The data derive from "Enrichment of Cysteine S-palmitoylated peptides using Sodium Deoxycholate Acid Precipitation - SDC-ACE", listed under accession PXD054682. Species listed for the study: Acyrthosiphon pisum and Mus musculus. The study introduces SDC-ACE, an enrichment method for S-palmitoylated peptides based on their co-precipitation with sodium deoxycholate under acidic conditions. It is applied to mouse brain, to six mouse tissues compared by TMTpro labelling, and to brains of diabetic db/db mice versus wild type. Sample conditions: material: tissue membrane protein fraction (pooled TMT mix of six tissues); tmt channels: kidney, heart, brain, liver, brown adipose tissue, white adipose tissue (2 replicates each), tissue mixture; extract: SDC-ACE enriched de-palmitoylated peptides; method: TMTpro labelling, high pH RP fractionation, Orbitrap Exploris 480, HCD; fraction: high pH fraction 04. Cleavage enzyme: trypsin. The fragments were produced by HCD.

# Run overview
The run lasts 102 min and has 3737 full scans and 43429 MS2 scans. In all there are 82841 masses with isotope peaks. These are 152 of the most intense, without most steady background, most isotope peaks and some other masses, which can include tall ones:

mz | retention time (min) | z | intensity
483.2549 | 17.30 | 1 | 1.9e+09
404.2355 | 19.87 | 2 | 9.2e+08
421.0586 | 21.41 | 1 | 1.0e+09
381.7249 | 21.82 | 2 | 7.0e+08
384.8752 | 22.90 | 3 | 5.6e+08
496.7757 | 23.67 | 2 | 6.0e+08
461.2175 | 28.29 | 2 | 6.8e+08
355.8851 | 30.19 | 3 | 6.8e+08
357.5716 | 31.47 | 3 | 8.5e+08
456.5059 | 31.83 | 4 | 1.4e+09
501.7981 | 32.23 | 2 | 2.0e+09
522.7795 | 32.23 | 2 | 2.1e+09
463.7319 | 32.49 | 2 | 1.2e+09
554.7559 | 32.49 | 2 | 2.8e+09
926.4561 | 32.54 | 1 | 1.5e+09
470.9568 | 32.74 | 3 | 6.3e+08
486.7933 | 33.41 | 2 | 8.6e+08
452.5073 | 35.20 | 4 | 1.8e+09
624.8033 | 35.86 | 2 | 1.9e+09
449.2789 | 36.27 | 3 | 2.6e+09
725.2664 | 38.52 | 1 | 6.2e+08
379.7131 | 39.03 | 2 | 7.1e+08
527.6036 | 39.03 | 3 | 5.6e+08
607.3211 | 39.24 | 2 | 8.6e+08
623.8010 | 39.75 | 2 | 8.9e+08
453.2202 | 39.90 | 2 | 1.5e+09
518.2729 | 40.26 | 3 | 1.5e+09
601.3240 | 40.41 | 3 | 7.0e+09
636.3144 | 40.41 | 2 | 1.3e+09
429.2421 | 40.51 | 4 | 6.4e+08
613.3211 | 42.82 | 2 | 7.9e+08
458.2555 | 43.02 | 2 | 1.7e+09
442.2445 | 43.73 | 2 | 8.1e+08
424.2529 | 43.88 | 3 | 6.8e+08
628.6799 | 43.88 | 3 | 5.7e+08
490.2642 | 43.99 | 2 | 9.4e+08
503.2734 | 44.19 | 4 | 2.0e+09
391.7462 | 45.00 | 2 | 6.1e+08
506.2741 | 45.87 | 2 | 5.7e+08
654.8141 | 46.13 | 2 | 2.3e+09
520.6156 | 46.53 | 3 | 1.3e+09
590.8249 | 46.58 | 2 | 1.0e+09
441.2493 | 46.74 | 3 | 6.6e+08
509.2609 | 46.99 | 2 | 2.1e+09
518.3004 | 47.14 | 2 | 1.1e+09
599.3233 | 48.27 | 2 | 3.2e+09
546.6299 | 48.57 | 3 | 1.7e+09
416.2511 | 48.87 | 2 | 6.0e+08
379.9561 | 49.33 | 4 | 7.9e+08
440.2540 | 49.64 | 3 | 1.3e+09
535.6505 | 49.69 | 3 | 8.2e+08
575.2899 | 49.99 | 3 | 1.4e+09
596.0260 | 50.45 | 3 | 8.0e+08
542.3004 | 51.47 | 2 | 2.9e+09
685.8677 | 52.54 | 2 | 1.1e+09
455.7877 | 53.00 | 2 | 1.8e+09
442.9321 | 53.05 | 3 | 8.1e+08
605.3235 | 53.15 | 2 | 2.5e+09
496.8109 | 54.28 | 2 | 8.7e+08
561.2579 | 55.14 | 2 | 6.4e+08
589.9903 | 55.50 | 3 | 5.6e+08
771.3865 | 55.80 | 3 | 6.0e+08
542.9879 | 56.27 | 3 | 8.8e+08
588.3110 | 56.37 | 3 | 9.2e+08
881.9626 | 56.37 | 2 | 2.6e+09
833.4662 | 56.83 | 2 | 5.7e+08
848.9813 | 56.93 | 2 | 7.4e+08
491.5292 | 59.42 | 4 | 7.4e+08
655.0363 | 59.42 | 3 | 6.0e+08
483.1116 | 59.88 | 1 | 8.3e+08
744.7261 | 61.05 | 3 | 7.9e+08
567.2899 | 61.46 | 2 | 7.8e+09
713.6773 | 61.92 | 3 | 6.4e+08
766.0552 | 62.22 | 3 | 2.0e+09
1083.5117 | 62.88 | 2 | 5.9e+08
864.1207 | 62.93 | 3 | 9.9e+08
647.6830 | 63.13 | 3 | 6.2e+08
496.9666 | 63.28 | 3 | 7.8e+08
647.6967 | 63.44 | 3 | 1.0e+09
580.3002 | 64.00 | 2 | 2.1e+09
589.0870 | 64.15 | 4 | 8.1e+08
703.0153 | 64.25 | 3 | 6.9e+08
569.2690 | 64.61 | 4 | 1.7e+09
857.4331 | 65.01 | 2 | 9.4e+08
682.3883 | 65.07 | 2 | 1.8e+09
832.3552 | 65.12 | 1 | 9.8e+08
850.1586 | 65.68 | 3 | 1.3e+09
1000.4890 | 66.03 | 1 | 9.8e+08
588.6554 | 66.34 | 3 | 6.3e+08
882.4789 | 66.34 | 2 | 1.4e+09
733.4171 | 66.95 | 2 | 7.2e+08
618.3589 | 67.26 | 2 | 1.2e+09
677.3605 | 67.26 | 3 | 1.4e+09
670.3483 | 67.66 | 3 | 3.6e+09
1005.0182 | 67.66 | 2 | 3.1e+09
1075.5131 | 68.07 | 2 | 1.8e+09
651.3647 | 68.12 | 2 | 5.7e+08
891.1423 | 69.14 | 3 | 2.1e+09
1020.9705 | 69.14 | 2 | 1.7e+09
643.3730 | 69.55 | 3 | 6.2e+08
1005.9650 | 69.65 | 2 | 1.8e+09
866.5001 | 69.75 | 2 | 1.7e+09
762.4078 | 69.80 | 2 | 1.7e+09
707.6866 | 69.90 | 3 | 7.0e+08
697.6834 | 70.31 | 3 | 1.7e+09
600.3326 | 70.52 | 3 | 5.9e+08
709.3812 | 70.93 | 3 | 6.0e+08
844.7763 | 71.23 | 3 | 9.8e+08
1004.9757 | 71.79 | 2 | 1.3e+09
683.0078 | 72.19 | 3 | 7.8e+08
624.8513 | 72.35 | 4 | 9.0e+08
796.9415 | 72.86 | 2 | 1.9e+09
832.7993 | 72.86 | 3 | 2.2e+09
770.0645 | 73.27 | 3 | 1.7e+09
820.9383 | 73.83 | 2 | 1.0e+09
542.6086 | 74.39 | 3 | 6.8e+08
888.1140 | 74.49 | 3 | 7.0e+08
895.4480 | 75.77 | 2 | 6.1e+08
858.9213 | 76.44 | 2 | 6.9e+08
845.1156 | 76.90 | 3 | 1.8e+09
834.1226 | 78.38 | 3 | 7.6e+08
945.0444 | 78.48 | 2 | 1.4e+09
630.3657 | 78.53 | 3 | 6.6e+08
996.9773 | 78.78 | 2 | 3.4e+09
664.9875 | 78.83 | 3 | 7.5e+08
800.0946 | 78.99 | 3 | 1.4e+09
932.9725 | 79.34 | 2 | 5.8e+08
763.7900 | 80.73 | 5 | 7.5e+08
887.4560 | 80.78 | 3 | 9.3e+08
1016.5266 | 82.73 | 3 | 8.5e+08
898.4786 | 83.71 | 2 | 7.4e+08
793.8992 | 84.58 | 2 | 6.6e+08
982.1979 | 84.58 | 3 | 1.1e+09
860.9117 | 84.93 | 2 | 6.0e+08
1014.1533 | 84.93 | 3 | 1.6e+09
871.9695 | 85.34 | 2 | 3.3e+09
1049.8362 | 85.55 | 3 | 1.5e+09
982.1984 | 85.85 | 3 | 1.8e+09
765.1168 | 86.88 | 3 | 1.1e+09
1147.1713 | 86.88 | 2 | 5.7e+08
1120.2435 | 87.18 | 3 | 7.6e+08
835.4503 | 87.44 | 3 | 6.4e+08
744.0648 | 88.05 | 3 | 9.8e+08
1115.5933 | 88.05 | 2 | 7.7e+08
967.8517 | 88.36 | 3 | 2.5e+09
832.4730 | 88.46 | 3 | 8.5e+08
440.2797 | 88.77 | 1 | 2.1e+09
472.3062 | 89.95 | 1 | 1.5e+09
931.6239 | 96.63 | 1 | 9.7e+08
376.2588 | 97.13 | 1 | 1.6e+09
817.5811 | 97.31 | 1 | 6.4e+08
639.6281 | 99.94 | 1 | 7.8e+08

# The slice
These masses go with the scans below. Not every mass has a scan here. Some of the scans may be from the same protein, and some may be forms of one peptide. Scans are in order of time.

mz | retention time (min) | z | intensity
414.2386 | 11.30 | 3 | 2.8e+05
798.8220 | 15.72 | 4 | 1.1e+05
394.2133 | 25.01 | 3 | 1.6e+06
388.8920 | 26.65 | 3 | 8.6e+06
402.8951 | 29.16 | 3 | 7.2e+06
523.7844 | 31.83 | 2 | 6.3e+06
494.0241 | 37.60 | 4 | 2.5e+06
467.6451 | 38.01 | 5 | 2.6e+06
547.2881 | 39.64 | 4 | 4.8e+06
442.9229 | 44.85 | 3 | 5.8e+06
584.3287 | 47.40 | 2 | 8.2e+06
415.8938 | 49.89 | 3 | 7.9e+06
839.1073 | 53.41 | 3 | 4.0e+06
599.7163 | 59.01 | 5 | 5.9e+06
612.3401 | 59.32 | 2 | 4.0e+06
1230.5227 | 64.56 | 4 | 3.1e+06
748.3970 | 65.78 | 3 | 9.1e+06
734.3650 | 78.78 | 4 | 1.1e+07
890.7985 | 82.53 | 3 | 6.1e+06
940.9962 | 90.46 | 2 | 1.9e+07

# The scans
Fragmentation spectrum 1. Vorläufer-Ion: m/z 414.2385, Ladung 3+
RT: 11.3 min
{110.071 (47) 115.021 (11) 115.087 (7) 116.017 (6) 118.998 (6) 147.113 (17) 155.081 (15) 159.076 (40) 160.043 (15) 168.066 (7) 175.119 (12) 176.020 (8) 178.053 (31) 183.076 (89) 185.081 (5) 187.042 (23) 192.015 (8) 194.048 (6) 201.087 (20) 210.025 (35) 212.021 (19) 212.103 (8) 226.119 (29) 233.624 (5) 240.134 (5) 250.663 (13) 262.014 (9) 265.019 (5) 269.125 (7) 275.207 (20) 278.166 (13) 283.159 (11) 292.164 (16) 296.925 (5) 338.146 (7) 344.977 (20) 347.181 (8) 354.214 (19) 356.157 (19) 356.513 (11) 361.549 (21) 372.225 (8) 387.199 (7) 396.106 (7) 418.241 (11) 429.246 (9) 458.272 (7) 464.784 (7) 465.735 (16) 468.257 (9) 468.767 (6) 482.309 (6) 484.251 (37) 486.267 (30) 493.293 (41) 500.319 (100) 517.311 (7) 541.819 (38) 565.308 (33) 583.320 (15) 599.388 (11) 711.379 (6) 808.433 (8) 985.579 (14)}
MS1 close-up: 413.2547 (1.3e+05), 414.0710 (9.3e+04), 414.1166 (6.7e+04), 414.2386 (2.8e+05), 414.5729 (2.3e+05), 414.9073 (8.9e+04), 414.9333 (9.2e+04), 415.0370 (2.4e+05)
Marked peaks: -
Top candidate: unassigned

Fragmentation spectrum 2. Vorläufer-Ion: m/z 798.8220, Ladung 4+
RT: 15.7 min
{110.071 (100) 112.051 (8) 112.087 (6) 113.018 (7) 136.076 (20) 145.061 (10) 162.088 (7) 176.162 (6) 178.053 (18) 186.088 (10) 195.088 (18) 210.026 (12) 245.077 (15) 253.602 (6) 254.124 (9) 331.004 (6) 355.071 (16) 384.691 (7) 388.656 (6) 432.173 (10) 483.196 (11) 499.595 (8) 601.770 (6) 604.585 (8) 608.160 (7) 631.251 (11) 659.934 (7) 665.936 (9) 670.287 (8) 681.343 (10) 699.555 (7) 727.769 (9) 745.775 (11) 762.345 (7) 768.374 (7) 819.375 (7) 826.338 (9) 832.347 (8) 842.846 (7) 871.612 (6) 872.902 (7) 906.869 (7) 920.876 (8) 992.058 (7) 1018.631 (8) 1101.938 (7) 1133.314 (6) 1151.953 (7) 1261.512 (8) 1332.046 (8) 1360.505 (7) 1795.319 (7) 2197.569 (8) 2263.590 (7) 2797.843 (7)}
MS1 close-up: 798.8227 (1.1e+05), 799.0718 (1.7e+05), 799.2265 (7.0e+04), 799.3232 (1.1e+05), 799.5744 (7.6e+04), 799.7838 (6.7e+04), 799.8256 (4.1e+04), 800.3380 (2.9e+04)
Marked peaks: -
Top candidate: no reliable match

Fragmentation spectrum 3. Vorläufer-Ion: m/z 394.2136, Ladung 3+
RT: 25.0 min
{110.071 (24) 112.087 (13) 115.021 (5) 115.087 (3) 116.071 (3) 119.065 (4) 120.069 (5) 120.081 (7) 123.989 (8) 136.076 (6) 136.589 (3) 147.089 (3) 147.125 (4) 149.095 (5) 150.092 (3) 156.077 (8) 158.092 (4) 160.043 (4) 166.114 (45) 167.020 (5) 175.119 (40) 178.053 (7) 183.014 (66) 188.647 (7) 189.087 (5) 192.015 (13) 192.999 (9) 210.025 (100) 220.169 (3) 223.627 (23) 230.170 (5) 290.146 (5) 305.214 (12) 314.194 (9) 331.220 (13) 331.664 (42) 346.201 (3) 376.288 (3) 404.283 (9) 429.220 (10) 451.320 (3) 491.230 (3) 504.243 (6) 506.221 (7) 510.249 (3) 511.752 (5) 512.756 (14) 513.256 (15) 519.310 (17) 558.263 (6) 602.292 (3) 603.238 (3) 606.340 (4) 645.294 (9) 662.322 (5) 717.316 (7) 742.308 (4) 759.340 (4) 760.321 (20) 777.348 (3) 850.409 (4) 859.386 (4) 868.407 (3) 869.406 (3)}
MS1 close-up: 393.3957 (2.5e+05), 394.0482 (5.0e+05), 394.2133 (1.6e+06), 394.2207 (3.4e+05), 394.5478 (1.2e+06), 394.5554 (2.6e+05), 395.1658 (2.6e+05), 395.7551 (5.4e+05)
Marked peaks: {"y1": 175.12, "y2": 331.22, "y2 2+": 166.11, "y3 2+": 223.63, "y5": 662.32, "y5 2+": 331.66, "y6": 777.35, "b1": 404.28, "b2": 519.31, "b3": 606.34, "b5": 850.41, "y1-NH3": 158.09, "y2-NH3": 314.19, "y3-NH3": 429.22, "y4-NH3": 558.26, "y5-NH3": 645.29, "y6-H2O": 759.34, "y6-NH3": 760.32, "a1": 376.29, "imm(R-NH3)": 112.09, "whole tag": 305.21}
Top candidate: [+304.2071]-VDSEDRR
P(correct): 99%

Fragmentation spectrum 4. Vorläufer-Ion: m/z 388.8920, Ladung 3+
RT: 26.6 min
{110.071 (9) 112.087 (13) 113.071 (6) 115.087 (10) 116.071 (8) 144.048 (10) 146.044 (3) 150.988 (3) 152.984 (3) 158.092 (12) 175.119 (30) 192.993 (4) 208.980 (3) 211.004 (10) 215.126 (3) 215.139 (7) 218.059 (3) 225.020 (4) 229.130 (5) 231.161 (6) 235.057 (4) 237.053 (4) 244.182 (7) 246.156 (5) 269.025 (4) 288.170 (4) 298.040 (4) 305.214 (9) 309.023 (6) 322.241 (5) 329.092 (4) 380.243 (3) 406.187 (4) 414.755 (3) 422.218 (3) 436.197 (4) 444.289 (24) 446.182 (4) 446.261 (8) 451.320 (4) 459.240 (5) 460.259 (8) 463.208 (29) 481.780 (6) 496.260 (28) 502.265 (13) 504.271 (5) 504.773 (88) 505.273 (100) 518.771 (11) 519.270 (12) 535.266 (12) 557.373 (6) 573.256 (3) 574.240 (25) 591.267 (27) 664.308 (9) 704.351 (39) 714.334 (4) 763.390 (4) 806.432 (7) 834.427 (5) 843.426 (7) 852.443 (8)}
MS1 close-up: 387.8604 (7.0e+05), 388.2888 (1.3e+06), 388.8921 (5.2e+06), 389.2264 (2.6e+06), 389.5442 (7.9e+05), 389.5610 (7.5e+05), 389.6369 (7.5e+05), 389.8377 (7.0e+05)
Marked peaks: {"y1": 175.12, "y2": 246.16, "y3": 406.19, "y4": 463.21, "y5": 591.27, "y6": 704.35, "b1 2+": 231.16, "b4 2+": 380.24, "b5 2+": 460.26, "y1-NH3": 158.09, "y2-NH3": 229.13, "y4-NH3": 446.18, "y5-NH3": 574.24, "b2-NH3": 557.37, "imm(R-NH3)": 112.09, "whole tag": 305.21}
Top candidate: [+304.2071]-RIQGC[+57.0215]AR
P(correct): 99%

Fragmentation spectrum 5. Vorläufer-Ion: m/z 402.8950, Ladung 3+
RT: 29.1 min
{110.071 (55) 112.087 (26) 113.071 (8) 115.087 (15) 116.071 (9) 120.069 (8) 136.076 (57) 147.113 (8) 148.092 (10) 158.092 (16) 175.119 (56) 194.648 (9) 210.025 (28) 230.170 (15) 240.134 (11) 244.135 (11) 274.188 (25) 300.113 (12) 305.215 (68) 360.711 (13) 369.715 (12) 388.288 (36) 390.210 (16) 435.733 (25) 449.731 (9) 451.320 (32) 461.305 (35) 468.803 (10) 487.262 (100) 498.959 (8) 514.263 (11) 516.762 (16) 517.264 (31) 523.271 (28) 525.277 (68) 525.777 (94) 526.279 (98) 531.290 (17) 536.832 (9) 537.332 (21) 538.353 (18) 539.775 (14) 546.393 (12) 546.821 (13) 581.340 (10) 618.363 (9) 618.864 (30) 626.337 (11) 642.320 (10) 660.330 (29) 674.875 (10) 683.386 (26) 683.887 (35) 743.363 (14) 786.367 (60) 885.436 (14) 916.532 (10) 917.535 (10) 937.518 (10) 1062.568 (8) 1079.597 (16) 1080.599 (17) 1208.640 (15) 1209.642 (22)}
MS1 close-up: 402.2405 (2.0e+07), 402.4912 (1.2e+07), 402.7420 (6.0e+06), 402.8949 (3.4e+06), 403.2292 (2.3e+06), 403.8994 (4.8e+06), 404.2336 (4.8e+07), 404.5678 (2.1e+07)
Marked peaks: {"y1": 175.12, "y4": 390.21, "y5": 487.26, "y5 2+": 244.14, "b3 2+": 360.71, "y1-NH3": 158.09, "y6-NH3": 626.34, "y7-NH3": 786.37, "imm(R-NH3)": 112.09, "whole tag": 305.22}
Top candidate: [+304.2071]-VC[+57.0215]RPGTGR
P(correct): 90%

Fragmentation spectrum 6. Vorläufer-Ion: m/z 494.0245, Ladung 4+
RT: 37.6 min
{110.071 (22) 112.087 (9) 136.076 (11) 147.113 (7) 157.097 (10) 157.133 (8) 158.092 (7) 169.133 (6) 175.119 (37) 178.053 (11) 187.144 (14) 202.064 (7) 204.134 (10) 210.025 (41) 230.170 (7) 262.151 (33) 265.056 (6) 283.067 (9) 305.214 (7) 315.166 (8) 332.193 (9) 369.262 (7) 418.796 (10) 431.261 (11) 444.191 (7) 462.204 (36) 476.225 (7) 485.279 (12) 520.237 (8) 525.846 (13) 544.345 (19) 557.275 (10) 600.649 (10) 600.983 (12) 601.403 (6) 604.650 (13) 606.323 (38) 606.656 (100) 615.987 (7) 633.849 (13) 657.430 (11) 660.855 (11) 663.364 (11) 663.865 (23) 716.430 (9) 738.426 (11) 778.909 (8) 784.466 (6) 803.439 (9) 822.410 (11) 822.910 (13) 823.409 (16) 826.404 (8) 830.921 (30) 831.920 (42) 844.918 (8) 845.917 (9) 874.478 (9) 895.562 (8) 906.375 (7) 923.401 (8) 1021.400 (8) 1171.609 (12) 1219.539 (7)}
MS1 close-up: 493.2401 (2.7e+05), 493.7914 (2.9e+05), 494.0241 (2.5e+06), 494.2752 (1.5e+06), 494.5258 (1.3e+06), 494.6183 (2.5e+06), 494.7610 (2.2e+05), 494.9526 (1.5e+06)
Marked peaks: {"y1": 175.12, "y2": 262.15, "y4": 520.24, "y7": 923.40, "y7 2+": 462.20, "b1 2+": 369.26, "b2 2+": 418.80, "b4 2+": 525.85, "y1-NH3": 158.09, "y7-NH3": 906.38, "y8-NH3": 1021.40, "y10-NH3": 1219.54, "imm(R-NH3)": 112.09, "whole tag": 305.21}
Top candidate: [+304.2071]-K[+304.2071]VVDC[+57.0215]SREESR
P(correct): 99%

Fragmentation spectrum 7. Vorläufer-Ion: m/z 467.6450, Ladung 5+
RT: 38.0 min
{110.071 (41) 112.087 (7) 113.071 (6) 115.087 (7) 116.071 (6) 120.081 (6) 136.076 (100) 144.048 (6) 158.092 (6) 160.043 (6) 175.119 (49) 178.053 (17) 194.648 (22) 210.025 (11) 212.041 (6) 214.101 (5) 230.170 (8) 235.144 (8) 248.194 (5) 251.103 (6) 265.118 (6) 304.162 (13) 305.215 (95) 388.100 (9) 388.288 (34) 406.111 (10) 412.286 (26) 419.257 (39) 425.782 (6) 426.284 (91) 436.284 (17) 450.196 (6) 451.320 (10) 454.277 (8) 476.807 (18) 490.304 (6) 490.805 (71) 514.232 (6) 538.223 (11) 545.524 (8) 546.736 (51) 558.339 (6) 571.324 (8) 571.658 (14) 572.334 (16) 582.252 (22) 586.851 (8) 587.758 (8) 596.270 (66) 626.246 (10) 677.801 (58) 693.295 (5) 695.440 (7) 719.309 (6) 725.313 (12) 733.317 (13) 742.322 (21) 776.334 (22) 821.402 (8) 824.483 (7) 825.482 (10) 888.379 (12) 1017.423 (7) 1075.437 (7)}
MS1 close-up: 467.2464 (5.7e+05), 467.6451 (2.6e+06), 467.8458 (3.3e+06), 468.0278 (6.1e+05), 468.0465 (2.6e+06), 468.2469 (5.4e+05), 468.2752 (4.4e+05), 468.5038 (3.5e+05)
Marked peaks: {"y1": 175.12, "y2": 304.16, "y4": 582.25, "y5": 719.31, "y6": 776.33, "y8 2+": 546.74, "y9 2+": 596.27, "y10 2+": 677.80, "y11 2+": 742.32, "b1": 419.26, "b2 2+": 426.28, "b3 2+": 490.81, "b4 2+": 572.33, "y1-NH3": 158.09, "y3-NH3": 450.20, "y8-NH3": 1075.44, "y8-NH3 2+": 538.22, "y9-NH3 2+": 587.76, "y11-H2O 2+": 733.32, "int(K[+304.2071]EYV)": 824.48, "imm(H)": 110.07, "imm(R-NH3)": 112.09, "imm(Y)": 136.08, "whole tag": 305.22}
Top candidate: [+304.2071]-NK[+304.2071]EYVC[+57.0215]RGHDYER
P(correct): 99%

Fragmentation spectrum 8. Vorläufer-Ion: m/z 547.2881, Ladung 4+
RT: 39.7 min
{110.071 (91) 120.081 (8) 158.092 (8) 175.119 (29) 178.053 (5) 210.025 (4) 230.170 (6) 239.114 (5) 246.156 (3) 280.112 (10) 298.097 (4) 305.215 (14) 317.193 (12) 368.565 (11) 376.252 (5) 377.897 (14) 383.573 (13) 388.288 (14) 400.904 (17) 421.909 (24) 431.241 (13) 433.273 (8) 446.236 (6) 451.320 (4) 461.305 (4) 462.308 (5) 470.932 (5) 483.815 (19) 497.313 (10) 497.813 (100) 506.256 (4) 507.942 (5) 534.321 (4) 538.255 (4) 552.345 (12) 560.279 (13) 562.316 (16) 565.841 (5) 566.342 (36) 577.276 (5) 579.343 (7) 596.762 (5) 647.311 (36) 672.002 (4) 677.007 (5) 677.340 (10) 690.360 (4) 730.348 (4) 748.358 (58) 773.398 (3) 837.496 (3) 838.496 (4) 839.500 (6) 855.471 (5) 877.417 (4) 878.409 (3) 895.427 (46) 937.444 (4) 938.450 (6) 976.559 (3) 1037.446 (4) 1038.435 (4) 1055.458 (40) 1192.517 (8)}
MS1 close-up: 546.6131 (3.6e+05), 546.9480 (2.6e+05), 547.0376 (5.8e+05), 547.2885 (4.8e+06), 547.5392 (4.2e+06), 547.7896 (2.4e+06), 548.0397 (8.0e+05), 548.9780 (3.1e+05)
Marked peaks: {"y1": 175.12, "y2": 246.16, "y3": 317.19, "y4": 446.24, "y5": 560.28, "y6": 647.31, "y7": 748.36, "y8": 895.43, "y9": 1055.46, "y10": 1192.52, "y10 2+": 596.76, "b1": 376.25, "b2": 433.27, "b3": 562.32, "b4 2+": 497.81, "b5 2+": 566.34, "b5 3+": 377.90, "b6 3+": 431.24, "y1-NH3": 158.09, "y7-H2O": 730.35, "y8-NH3": 878.41, "y9-H2O": 1037.45, "y9-NH3": 1038.44, "a3": 534.32, "int(HC[+57.0215])": 298.10, "imm(H)": 110.07, "imm(F)": 120.08, "whole tag": 305.22}
Top candidate: [+304.2071]-AGEK[+304.2071]HC[+57.0215]FTSNEAAR
P(correct): 99%

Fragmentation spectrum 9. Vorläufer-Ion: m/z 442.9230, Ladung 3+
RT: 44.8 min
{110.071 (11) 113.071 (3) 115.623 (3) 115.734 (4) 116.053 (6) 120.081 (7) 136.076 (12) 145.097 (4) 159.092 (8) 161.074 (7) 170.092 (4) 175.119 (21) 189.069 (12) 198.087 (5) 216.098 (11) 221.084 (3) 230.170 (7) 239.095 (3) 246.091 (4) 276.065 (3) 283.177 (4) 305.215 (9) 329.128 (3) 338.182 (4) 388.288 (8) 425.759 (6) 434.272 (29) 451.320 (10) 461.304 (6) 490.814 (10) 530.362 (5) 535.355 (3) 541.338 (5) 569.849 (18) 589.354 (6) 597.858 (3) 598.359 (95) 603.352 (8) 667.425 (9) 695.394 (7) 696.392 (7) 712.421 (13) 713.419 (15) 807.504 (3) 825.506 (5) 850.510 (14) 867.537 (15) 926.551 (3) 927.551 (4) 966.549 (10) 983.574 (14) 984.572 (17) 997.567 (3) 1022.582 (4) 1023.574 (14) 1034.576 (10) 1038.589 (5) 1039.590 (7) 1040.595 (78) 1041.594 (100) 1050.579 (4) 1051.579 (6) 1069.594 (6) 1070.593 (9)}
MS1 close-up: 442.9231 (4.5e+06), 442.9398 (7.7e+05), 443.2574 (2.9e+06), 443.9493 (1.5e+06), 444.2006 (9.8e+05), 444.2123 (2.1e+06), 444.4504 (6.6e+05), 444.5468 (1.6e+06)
Marked peaks: {"y1": 175.12, "y2": 338.18, "y4": 867.54, "y4 2+": 434.27, "y5 2+": 490.81, "y6 2+": 541.34, "y7 2+": 569.85, "y8 2+": 598.36, "b2": 189.07, "b3": 246.09, "y4-NH3": 850.51, "y4-NH3 2+": 425.76, "y8-H2O 2+": 589.35, "b4-H2O": 329.13, "a2": 161.07, "int(GGT-H2O)": 198.09, "int(GGT)": 216.10, "imm(Y)": 136.08, "whole tag": 305.22}
Top candidate: MGGTLPK[+304.2071]YR
P(correct): 99%

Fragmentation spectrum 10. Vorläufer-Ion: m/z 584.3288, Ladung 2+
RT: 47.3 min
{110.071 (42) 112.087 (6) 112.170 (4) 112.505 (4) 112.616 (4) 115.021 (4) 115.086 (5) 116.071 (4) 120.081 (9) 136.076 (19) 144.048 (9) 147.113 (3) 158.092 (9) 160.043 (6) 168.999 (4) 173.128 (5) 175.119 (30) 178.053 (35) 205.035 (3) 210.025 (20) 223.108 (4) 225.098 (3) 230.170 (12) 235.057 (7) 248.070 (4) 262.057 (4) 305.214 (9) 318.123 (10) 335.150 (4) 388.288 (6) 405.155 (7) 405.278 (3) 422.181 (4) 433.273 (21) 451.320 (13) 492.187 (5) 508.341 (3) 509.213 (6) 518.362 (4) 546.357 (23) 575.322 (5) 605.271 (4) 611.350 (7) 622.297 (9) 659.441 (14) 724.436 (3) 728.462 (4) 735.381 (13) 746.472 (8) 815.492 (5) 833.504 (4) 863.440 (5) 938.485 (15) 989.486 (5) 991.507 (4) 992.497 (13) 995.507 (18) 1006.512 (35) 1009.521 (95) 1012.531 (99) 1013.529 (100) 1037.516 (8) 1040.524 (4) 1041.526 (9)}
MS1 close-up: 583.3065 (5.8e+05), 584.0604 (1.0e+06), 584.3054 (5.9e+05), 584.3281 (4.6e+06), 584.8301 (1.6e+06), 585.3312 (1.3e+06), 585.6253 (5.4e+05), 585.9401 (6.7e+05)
Marked peaks: {"y1": 175.12, "y2": 335.15, "y3": 422.18, "y4": 509.21, "y5": 622.30, "y6": 735.38, "b1": 433.27, "b2": 546.36, "b3": 659.44, "b4": 746.47, "b5": 833.50, "y1-NH3": 158.09, "y2-NH3": 318.12, "y3-NH3": 405.16, "y4-NH3": 492.19, "y5-NH3": 605.27, "b4-H2O": 728.46, "b5-H2O": 815.49, "a1": 405.28, "a2": 518.36, "precursor-H2O 2+": 575.32, "imm(R-NH3)": 112.09, "whole tag": 305.21}
Top candidate: [+304.2071]-QILSSC[+57.0215]R
P(correct): 40%
Close rivals: [+304.2071]-IQLSSC[+57.0215]R (confidence 35%)
Two adjacent residues could be the other way round.

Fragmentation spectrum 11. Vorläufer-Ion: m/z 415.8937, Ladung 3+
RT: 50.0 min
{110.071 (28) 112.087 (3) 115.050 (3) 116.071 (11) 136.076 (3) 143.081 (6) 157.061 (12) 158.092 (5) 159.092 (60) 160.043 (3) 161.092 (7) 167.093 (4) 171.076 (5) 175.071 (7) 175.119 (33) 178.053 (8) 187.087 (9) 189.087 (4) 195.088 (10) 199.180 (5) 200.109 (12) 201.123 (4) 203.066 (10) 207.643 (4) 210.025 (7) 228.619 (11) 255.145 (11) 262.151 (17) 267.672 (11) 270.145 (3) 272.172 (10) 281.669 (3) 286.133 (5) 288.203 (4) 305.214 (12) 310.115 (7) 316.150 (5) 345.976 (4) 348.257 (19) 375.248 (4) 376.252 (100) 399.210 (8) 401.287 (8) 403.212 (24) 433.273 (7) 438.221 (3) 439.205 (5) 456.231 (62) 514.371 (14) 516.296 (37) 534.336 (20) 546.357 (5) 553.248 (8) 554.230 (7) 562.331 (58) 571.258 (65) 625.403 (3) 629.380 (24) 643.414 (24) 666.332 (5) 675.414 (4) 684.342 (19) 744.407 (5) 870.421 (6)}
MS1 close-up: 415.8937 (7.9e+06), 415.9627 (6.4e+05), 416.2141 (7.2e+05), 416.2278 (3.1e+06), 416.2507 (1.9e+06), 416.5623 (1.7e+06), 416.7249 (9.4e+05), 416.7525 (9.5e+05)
Marked peaks: {"y1": 175.12, "y2": 262.15, "y3": 399.21, "y3 2+": 200.11, "y4": 456.23, "y4 2+": 228.62, "y5": 571.26, "y5 2+": 286.13, "y6": 684.34, "y7": 870.42, "b1": 376.25, "b2": 562.33, "b3": 675.41, "y1-NH3": 158.09, "y4-H2O": 438.22, "y4-NH3": 439.21, "y5-H2O": 553.25, "y5-NH3": 554.23, "y6-H2O": 666.33, "a1": 348.26, "a2": 534.34, "int(GH-CO)": 167.09, "int(GH)": 195.09, "int(DGH)": 310.12, "imm(H)": 110.07, "imm(R-NH3)": 112.09, "imm(W)": 159.09, "whole tag": 305.21}
Top candidate: [+304.2071]-AWLDGHSR
P(correct): 99%

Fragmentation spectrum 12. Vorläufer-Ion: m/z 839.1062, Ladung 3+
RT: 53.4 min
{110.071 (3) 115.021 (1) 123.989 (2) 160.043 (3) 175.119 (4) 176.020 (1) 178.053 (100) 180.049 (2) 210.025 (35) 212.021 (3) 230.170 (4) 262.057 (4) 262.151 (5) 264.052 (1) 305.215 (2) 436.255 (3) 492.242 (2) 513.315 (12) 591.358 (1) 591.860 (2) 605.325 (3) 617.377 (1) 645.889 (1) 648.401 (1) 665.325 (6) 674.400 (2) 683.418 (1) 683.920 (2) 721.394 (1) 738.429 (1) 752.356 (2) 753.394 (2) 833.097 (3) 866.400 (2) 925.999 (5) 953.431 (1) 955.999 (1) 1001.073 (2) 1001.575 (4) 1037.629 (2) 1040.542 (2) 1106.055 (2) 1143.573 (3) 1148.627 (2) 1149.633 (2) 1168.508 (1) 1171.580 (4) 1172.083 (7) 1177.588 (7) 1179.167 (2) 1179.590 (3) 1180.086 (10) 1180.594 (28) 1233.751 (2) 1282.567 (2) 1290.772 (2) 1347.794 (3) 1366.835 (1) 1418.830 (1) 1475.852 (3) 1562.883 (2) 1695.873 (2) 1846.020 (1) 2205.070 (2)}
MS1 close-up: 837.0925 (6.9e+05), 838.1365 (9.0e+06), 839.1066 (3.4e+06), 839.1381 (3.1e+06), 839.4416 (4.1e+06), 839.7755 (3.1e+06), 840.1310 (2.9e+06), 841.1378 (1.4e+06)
Marked peaks: {"y1": 175.12, "y2": 262.15, "y4": 492.24, "y5": 605.33, "y6": 1037.63, "y8": 1233.75, "y8 2+": 617.38, "y9": 1290.77, "y9 2+": 645.89, "y10": 1347.79, "y10 2+": 674.40, "y11": 1418.83, "y12": 1475.85, "y12 2+": 738.43, "y13": 1562.88, "y16 2+": 926.00, "y18 2+": 1040.54, "b1": 436.26, "b3": 665.33, "b4": 752.36, "b5": 866.40, "b6": 953.43, "b11": 1282.57, "b14 2+": 956.00, "precursor-H2O 3+": 833.10, "whole tag": 305.22}
Top candidate: [+304.2071]-MNDSNSSGAGGPVK[+304.2071]ITESR
P(correct): 99%

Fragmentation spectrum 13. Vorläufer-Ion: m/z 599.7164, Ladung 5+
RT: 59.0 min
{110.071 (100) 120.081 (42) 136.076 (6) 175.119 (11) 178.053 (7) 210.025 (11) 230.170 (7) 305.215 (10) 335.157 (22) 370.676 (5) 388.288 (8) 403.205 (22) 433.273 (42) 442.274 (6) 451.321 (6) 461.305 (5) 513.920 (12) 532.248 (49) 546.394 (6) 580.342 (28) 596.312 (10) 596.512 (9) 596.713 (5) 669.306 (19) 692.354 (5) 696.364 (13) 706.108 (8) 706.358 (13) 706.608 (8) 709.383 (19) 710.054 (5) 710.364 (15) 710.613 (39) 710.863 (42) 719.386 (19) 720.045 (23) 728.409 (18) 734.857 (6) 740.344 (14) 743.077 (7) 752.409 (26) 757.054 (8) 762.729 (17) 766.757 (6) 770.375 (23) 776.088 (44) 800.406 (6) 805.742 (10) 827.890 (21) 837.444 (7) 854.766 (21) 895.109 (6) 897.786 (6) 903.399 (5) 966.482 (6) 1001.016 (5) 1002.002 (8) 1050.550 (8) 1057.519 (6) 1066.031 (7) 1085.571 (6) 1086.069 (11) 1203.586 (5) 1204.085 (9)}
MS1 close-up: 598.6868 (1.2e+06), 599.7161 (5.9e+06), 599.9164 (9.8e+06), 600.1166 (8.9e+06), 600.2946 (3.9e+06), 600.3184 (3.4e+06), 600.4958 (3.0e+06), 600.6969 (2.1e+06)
Marked peaks: {"y1": 175.12, "y3": 403.21, "y4": 532.25, "y5": 669.31, "y5 2+": 335.16, "y6": 740.34, "y6 2+": 370.68, "y12 2+": 734.86, "y13 2+": 770.38, "y13 3+": 513.92, "y14 2+": 827.89, "y15 3+": 696.36, "y16 3+": 720.05, "y17 3+": 762.73, "y18 3+": 805.74, "y19 3+": 854.77, "b1": 433.27, "b2": 580.34, "b3": 709.38, "b4": 837.44, "b7 2+": 728.41, "b13 3+": 719.39, "b14 3+": 752.41, "b15 3+": 776.09, "b3-NH3": 692.35, "precursor-NH3 5+": 596.31, "imm(H)": 110.07, "imm(F)": 120.08, "whole tag": 305.22, "precursor-NH3 5+ iso1": 596.51, "precursor-NH3 5+ iso2": 596.71}
Top candidate: [+304.2071]-QFEQAK[+304.2071]DAC[+57.0215]LREAVAHENNR
P(correct): 99%

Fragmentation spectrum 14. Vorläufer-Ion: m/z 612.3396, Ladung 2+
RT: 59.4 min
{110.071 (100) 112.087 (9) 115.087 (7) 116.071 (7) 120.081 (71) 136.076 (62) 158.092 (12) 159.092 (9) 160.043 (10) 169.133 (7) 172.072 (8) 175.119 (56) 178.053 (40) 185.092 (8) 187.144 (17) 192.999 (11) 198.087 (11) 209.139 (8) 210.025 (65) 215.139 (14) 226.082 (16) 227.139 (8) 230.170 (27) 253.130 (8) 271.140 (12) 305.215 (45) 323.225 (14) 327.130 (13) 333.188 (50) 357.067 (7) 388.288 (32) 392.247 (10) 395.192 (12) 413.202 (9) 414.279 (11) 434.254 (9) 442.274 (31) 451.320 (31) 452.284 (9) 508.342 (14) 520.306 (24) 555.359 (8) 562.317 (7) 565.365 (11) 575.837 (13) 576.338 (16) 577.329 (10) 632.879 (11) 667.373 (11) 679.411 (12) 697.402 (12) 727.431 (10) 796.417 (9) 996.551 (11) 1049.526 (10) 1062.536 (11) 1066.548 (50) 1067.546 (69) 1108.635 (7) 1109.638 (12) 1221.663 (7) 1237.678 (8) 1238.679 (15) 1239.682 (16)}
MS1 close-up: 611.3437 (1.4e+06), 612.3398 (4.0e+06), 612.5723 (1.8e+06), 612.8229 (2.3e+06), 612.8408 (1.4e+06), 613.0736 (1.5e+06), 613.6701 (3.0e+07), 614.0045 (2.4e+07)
Marked peaks: -
Top candidate: no peptide assigned

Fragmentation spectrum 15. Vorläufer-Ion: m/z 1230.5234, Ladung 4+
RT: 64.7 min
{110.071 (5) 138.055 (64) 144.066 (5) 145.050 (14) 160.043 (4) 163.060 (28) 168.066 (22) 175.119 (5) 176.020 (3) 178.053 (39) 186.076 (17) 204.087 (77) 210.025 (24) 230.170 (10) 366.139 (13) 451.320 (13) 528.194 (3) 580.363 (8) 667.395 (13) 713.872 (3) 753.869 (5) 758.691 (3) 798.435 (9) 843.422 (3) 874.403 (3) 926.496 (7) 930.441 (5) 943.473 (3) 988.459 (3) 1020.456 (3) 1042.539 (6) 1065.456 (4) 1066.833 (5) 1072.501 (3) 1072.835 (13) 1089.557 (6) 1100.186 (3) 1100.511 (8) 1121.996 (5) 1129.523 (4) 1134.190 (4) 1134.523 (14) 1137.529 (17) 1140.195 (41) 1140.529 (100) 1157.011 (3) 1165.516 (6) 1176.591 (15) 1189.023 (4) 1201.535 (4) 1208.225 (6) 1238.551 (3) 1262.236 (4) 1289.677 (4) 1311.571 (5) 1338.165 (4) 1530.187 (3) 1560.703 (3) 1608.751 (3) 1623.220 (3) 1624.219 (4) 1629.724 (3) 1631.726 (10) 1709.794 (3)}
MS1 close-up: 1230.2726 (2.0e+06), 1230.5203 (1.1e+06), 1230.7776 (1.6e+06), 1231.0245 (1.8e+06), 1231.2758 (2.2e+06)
Marked peaks: {"y1": 451.32, "y2": 580.36, "y3": 667.40, "y4": 798.44, "y5": 926.50, "y6": 1089.56, "y7": 1176.59, "y8": 1289.68, "y9 2+": 713.87, "y12 2+": 930.44, "y16 2+": 1189.02, "y17 2+": 1238.55, "b11": 1629.72, "b14 2+": 1020.46, "HexNAc fragment": 138.06, "HexNAc fragment": 144.07, "HexNAc-2H2O": 168.07, "HexNAc-H2O": 186.08, "HexNAc": 204.09, "HexHexNAc": 366.14, "Hex2HexNAc": 528.19, "Y0 3+": 1072.50, "Y1 3+": 1140.20, "Y1 2+": 1709.79, "imm(H)": 110.07, "Y0 3+ iso1": 1072.84, "Y1 3+ iso1": 1140.53}
Top candidate: [+304.2071]-GN[+1702.5813]YTVC[+57.0215]QNDLC[+57.0215]C[+57.0215]HLSYQMSEK[+304.2071] selected as M+1
P(correct): 90%

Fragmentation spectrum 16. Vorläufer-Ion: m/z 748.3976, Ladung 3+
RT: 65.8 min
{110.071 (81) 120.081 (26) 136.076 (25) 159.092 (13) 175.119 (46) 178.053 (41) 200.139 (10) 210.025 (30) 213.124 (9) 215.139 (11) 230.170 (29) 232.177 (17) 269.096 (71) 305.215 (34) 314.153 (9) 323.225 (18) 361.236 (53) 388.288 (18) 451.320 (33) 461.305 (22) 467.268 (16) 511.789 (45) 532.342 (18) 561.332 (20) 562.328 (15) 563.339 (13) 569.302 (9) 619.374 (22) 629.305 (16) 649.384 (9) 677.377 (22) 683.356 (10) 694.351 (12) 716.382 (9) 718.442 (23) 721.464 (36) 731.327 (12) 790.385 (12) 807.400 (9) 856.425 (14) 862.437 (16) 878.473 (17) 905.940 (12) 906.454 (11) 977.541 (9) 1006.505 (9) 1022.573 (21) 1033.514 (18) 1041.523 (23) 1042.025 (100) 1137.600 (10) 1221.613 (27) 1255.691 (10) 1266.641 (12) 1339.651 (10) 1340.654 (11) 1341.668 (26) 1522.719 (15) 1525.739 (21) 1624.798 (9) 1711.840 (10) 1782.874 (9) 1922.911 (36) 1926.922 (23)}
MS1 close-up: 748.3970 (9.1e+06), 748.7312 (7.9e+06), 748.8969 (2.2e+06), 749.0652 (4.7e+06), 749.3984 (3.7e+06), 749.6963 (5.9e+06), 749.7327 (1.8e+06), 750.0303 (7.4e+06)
Marked peaks: {"y1": 451.32, "y3": 721.46, "y3 2+": 361.24, "y5": 1022.57, "y5 2+": 511.79, "y6": 1137.60, "y6 2+": 569.30, "y7": 1266.64, "y8 2+": 683.36, "y9": 1525.74, "y10": 1624.80, "y11": 1711.84, "y11 2+": 856.43, "y12": 1782.87, "b2": 461.31, "b3": 532.34, "b4": 619.37, "b5": 718.44, "b6": 878.47, "b7": 977.54, "b9": 1221.61, "b11": 1522.72, "imm(W)": 159.09, "whole tag": 305.22}
Top candidate: [+304.2071]-GVASVC[+57.0215]VEDWN[+0.9840]NRK[+304.2071]
P(correct): 99%

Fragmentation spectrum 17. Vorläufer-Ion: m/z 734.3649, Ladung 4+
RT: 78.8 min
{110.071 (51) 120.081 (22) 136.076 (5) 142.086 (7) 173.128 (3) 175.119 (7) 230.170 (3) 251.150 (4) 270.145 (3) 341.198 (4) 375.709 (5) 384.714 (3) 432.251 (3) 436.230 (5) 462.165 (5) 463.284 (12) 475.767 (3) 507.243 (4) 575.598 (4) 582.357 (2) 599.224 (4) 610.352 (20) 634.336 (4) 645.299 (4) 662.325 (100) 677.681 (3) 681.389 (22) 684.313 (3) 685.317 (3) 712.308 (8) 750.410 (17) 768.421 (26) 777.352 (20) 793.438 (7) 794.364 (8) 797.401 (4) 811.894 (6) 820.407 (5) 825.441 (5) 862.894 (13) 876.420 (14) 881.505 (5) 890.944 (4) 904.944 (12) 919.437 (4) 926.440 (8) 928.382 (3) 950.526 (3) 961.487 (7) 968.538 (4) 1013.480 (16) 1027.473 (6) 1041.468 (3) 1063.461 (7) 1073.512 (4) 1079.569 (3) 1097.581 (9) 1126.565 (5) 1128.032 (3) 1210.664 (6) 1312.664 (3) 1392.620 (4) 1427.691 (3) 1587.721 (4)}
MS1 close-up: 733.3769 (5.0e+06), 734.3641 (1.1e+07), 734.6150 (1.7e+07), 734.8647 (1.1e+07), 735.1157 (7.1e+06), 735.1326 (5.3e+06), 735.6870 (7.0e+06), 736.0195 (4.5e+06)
Marked peaks: {"y1": 175.12, "y3": 436.23, "y5": 662.33, "y6": 777.35, "y7": 876.42, "y8": 1013.48, "y8 2+": 507.24, "y9": 1126.57, "y16 3+": 685.32, "b2": 463.28, "b3": 610.35, "b4": 681.39, "b5": 768.42, "b6": 881.51, "b7": 968.54, "b8": 1097.58, "b9": 1210.66, "b12 2+": 811.89, "y5-NH3": 645.30, "b5-H2O": 750.41, "b7-H2O": 950.53, "b8-H2O": 1079.57, "a3": 582.36, "int(LH)": 251.15, "imm(H)": 110.07, "imm(F)": 120.08}
Top candidate: [+304.2071]-GTFASLSELHC[+57.0215]DWLHVDPENFR
P(correct): 75%

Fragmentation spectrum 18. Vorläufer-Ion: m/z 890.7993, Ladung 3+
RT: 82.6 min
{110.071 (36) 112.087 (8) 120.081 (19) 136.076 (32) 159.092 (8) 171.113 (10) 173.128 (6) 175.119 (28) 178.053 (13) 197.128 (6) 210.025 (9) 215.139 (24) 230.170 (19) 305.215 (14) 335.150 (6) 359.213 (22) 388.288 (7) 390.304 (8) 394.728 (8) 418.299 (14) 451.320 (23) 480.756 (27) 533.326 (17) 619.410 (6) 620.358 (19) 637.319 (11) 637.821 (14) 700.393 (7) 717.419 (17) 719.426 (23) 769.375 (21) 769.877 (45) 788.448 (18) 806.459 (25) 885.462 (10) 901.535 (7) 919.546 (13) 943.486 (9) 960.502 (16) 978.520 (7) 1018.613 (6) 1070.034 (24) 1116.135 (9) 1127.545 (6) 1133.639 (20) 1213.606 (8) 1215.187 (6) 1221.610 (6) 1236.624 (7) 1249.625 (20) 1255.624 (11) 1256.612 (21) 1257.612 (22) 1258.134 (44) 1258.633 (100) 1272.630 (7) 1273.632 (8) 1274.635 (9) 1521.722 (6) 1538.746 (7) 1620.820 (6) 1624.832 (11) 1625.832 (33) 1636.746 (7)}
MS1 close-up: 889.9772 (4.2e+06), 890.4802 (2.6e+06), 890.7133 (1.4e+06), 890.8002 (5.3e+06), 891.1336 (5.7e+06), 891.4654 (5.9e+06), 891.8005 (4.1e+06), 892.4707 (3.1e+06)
Marked peaks: {"y1": 175.12, "y2": 335.15, "y5": 717.42, "y5 2+": 359.21, "y7": 960.50, "y7 2+": 480.76, "y10": 1273.63, "y10 2+": 637.32, "y12 2+": 769.38, "b1": 418.30, "b2": 533.33, "b3": 620.36, "b4": 719.43, "b5": 806.46, "b6": 919.55, "b7": 1018.61, "b8": 1133.64, "y5-NH3": 700.39, "y7-NH3": 943.49, "y10-H2O": 1255.62, "y10-NH3": 1256.61, "b5-H2O": 788.45, "b6-H2O": 901.54, "a1": 390.30, "imm(R-NH3)": 112.09, "imm(Y)": 136.08, "whole tag": 305.22, "y10 2+ iso1": 637.82, "y10-NH3 iso1": 1257.61, "y10 iso1": 1274.64}
Top candidate: [+304.2071]-IDSVSLVDYTPTDQDLLRC[+57.0215]R
P(correct): 99%

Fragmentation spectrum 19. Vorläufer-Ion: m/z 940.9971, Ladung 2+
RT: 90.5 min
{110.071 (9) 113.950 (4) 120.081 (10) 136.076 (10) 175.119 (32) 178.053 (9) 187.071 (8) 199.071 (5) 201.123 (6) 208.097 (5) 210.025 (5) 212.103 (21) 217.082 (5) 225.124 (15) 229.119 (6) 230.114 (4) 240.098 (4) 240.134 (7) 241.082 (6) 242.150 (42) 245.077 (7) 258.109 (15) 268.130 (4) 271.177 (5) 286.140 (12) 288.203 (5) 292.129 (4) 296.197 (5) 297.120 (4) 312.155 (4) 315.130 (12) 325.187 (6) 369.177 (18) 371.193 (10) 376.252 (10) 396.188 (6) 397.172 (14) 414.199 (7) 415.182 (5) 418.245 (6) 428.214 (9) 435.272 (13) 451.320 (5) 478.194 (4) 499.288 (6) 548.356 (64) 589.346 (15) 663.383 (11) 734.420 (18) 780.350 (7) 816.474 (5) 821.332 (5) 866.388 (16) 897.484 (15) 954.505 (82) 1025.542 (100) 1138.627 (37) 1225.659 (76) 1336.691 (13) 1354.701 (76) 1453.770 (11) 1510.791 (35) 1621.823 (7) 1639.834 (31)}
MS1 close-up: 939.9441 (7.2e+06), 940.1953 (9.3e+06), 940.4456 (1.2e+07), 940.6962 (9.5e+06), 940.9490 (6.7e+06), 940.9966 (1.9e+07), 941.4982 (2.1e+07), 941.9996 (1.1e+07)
Marked peaks: -
Top candidate: not identified

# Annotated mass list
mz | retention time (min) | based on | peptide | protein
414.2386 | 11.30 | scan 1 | unlabelled | -
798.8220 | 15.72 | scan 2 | unlabelled | -
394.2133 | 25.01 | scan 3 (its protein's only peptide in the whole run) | [+304.2071]-VDSEDRR | Usp39 (rests on one peptide)
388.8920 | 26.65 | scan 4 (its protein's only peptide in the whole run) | [+304.2071]-RIQGC[+57.0215]AR | Cyld (rests on one peptide)
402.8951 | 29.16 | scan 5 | [+304.2071]-VC[+57.0215]RPGTGR | Thumpd3
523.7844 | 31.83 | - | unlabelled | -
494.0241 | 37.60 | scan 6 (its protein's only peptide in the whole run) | [+304.2071]-K[+304.2071]VVDC[+57.0215]SREESR | Slc7a1 (rests on one peptide)
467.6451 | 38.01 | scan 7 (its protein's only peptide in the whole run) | [+304.2071]-NK[+304.2071]EYVC[+57.0215]RGHDYER | Dock3 (rests on one peptide)
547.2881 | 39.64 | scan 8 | [+304.2071]-AGEK[+304.2071]HC[+57.0215]FTSNEAAR | Thumpd3
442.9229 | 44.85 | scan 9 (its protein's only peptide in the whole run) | MGGTLPK[+304.2071]YR | Keg1 (rests on one peptide)
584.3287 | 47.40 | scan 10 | [+304.2071]-QILSSC[+57.0215]R (only a guess) | -
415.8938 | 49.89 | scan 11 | [+304.2071]-AWLDGHSR | Haao
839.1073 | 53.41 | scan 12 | [+304.2071]-MNDSNSSGAGGPVK[+304.2071]ITESR | Rab8b
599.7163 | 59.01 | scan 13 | [+304.2071]-QFEQAK[+304.2071]DAC[+57.0215]LREAVAHENNR | Napg
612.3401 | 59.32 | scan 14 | unlabelled | -
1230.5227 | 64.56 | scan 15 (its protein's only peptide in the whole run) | [+304.2071]-GN[+1702.5813]YTVC[+57.0215]QNDLC[+57.0215]C[+57.0215]HLSYQMSEK[+304.2071] selected as M+1 | Vnn1 (rests on one peptide)
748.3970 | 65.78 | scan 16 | [+304.2071]-GVASVC[+57.0215]VEDWN[+0.9840]NRK[+304.2071] | Ighm
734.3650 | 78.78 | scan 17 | [+304.2071]-GTFASLSELHC[+57.0215]DWLHVDPENFR (uncertain) | -
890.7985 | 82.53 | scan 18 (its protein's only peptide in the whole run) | [+304.2071]-IDSVSLVDYTPTDQDLLRC[+57.0215]R | Gnal (rests on one peptide)
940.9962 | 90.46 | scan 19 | unlabelled | -

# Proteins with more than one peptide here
- Scans 5 and 8: 2 peptides of tRNA (guanine(6)-N(2))-methyltransferase THUMP3 (Thumpd3, P97770). These scans cover residues 236-249 and 435-442 of its 505 residues.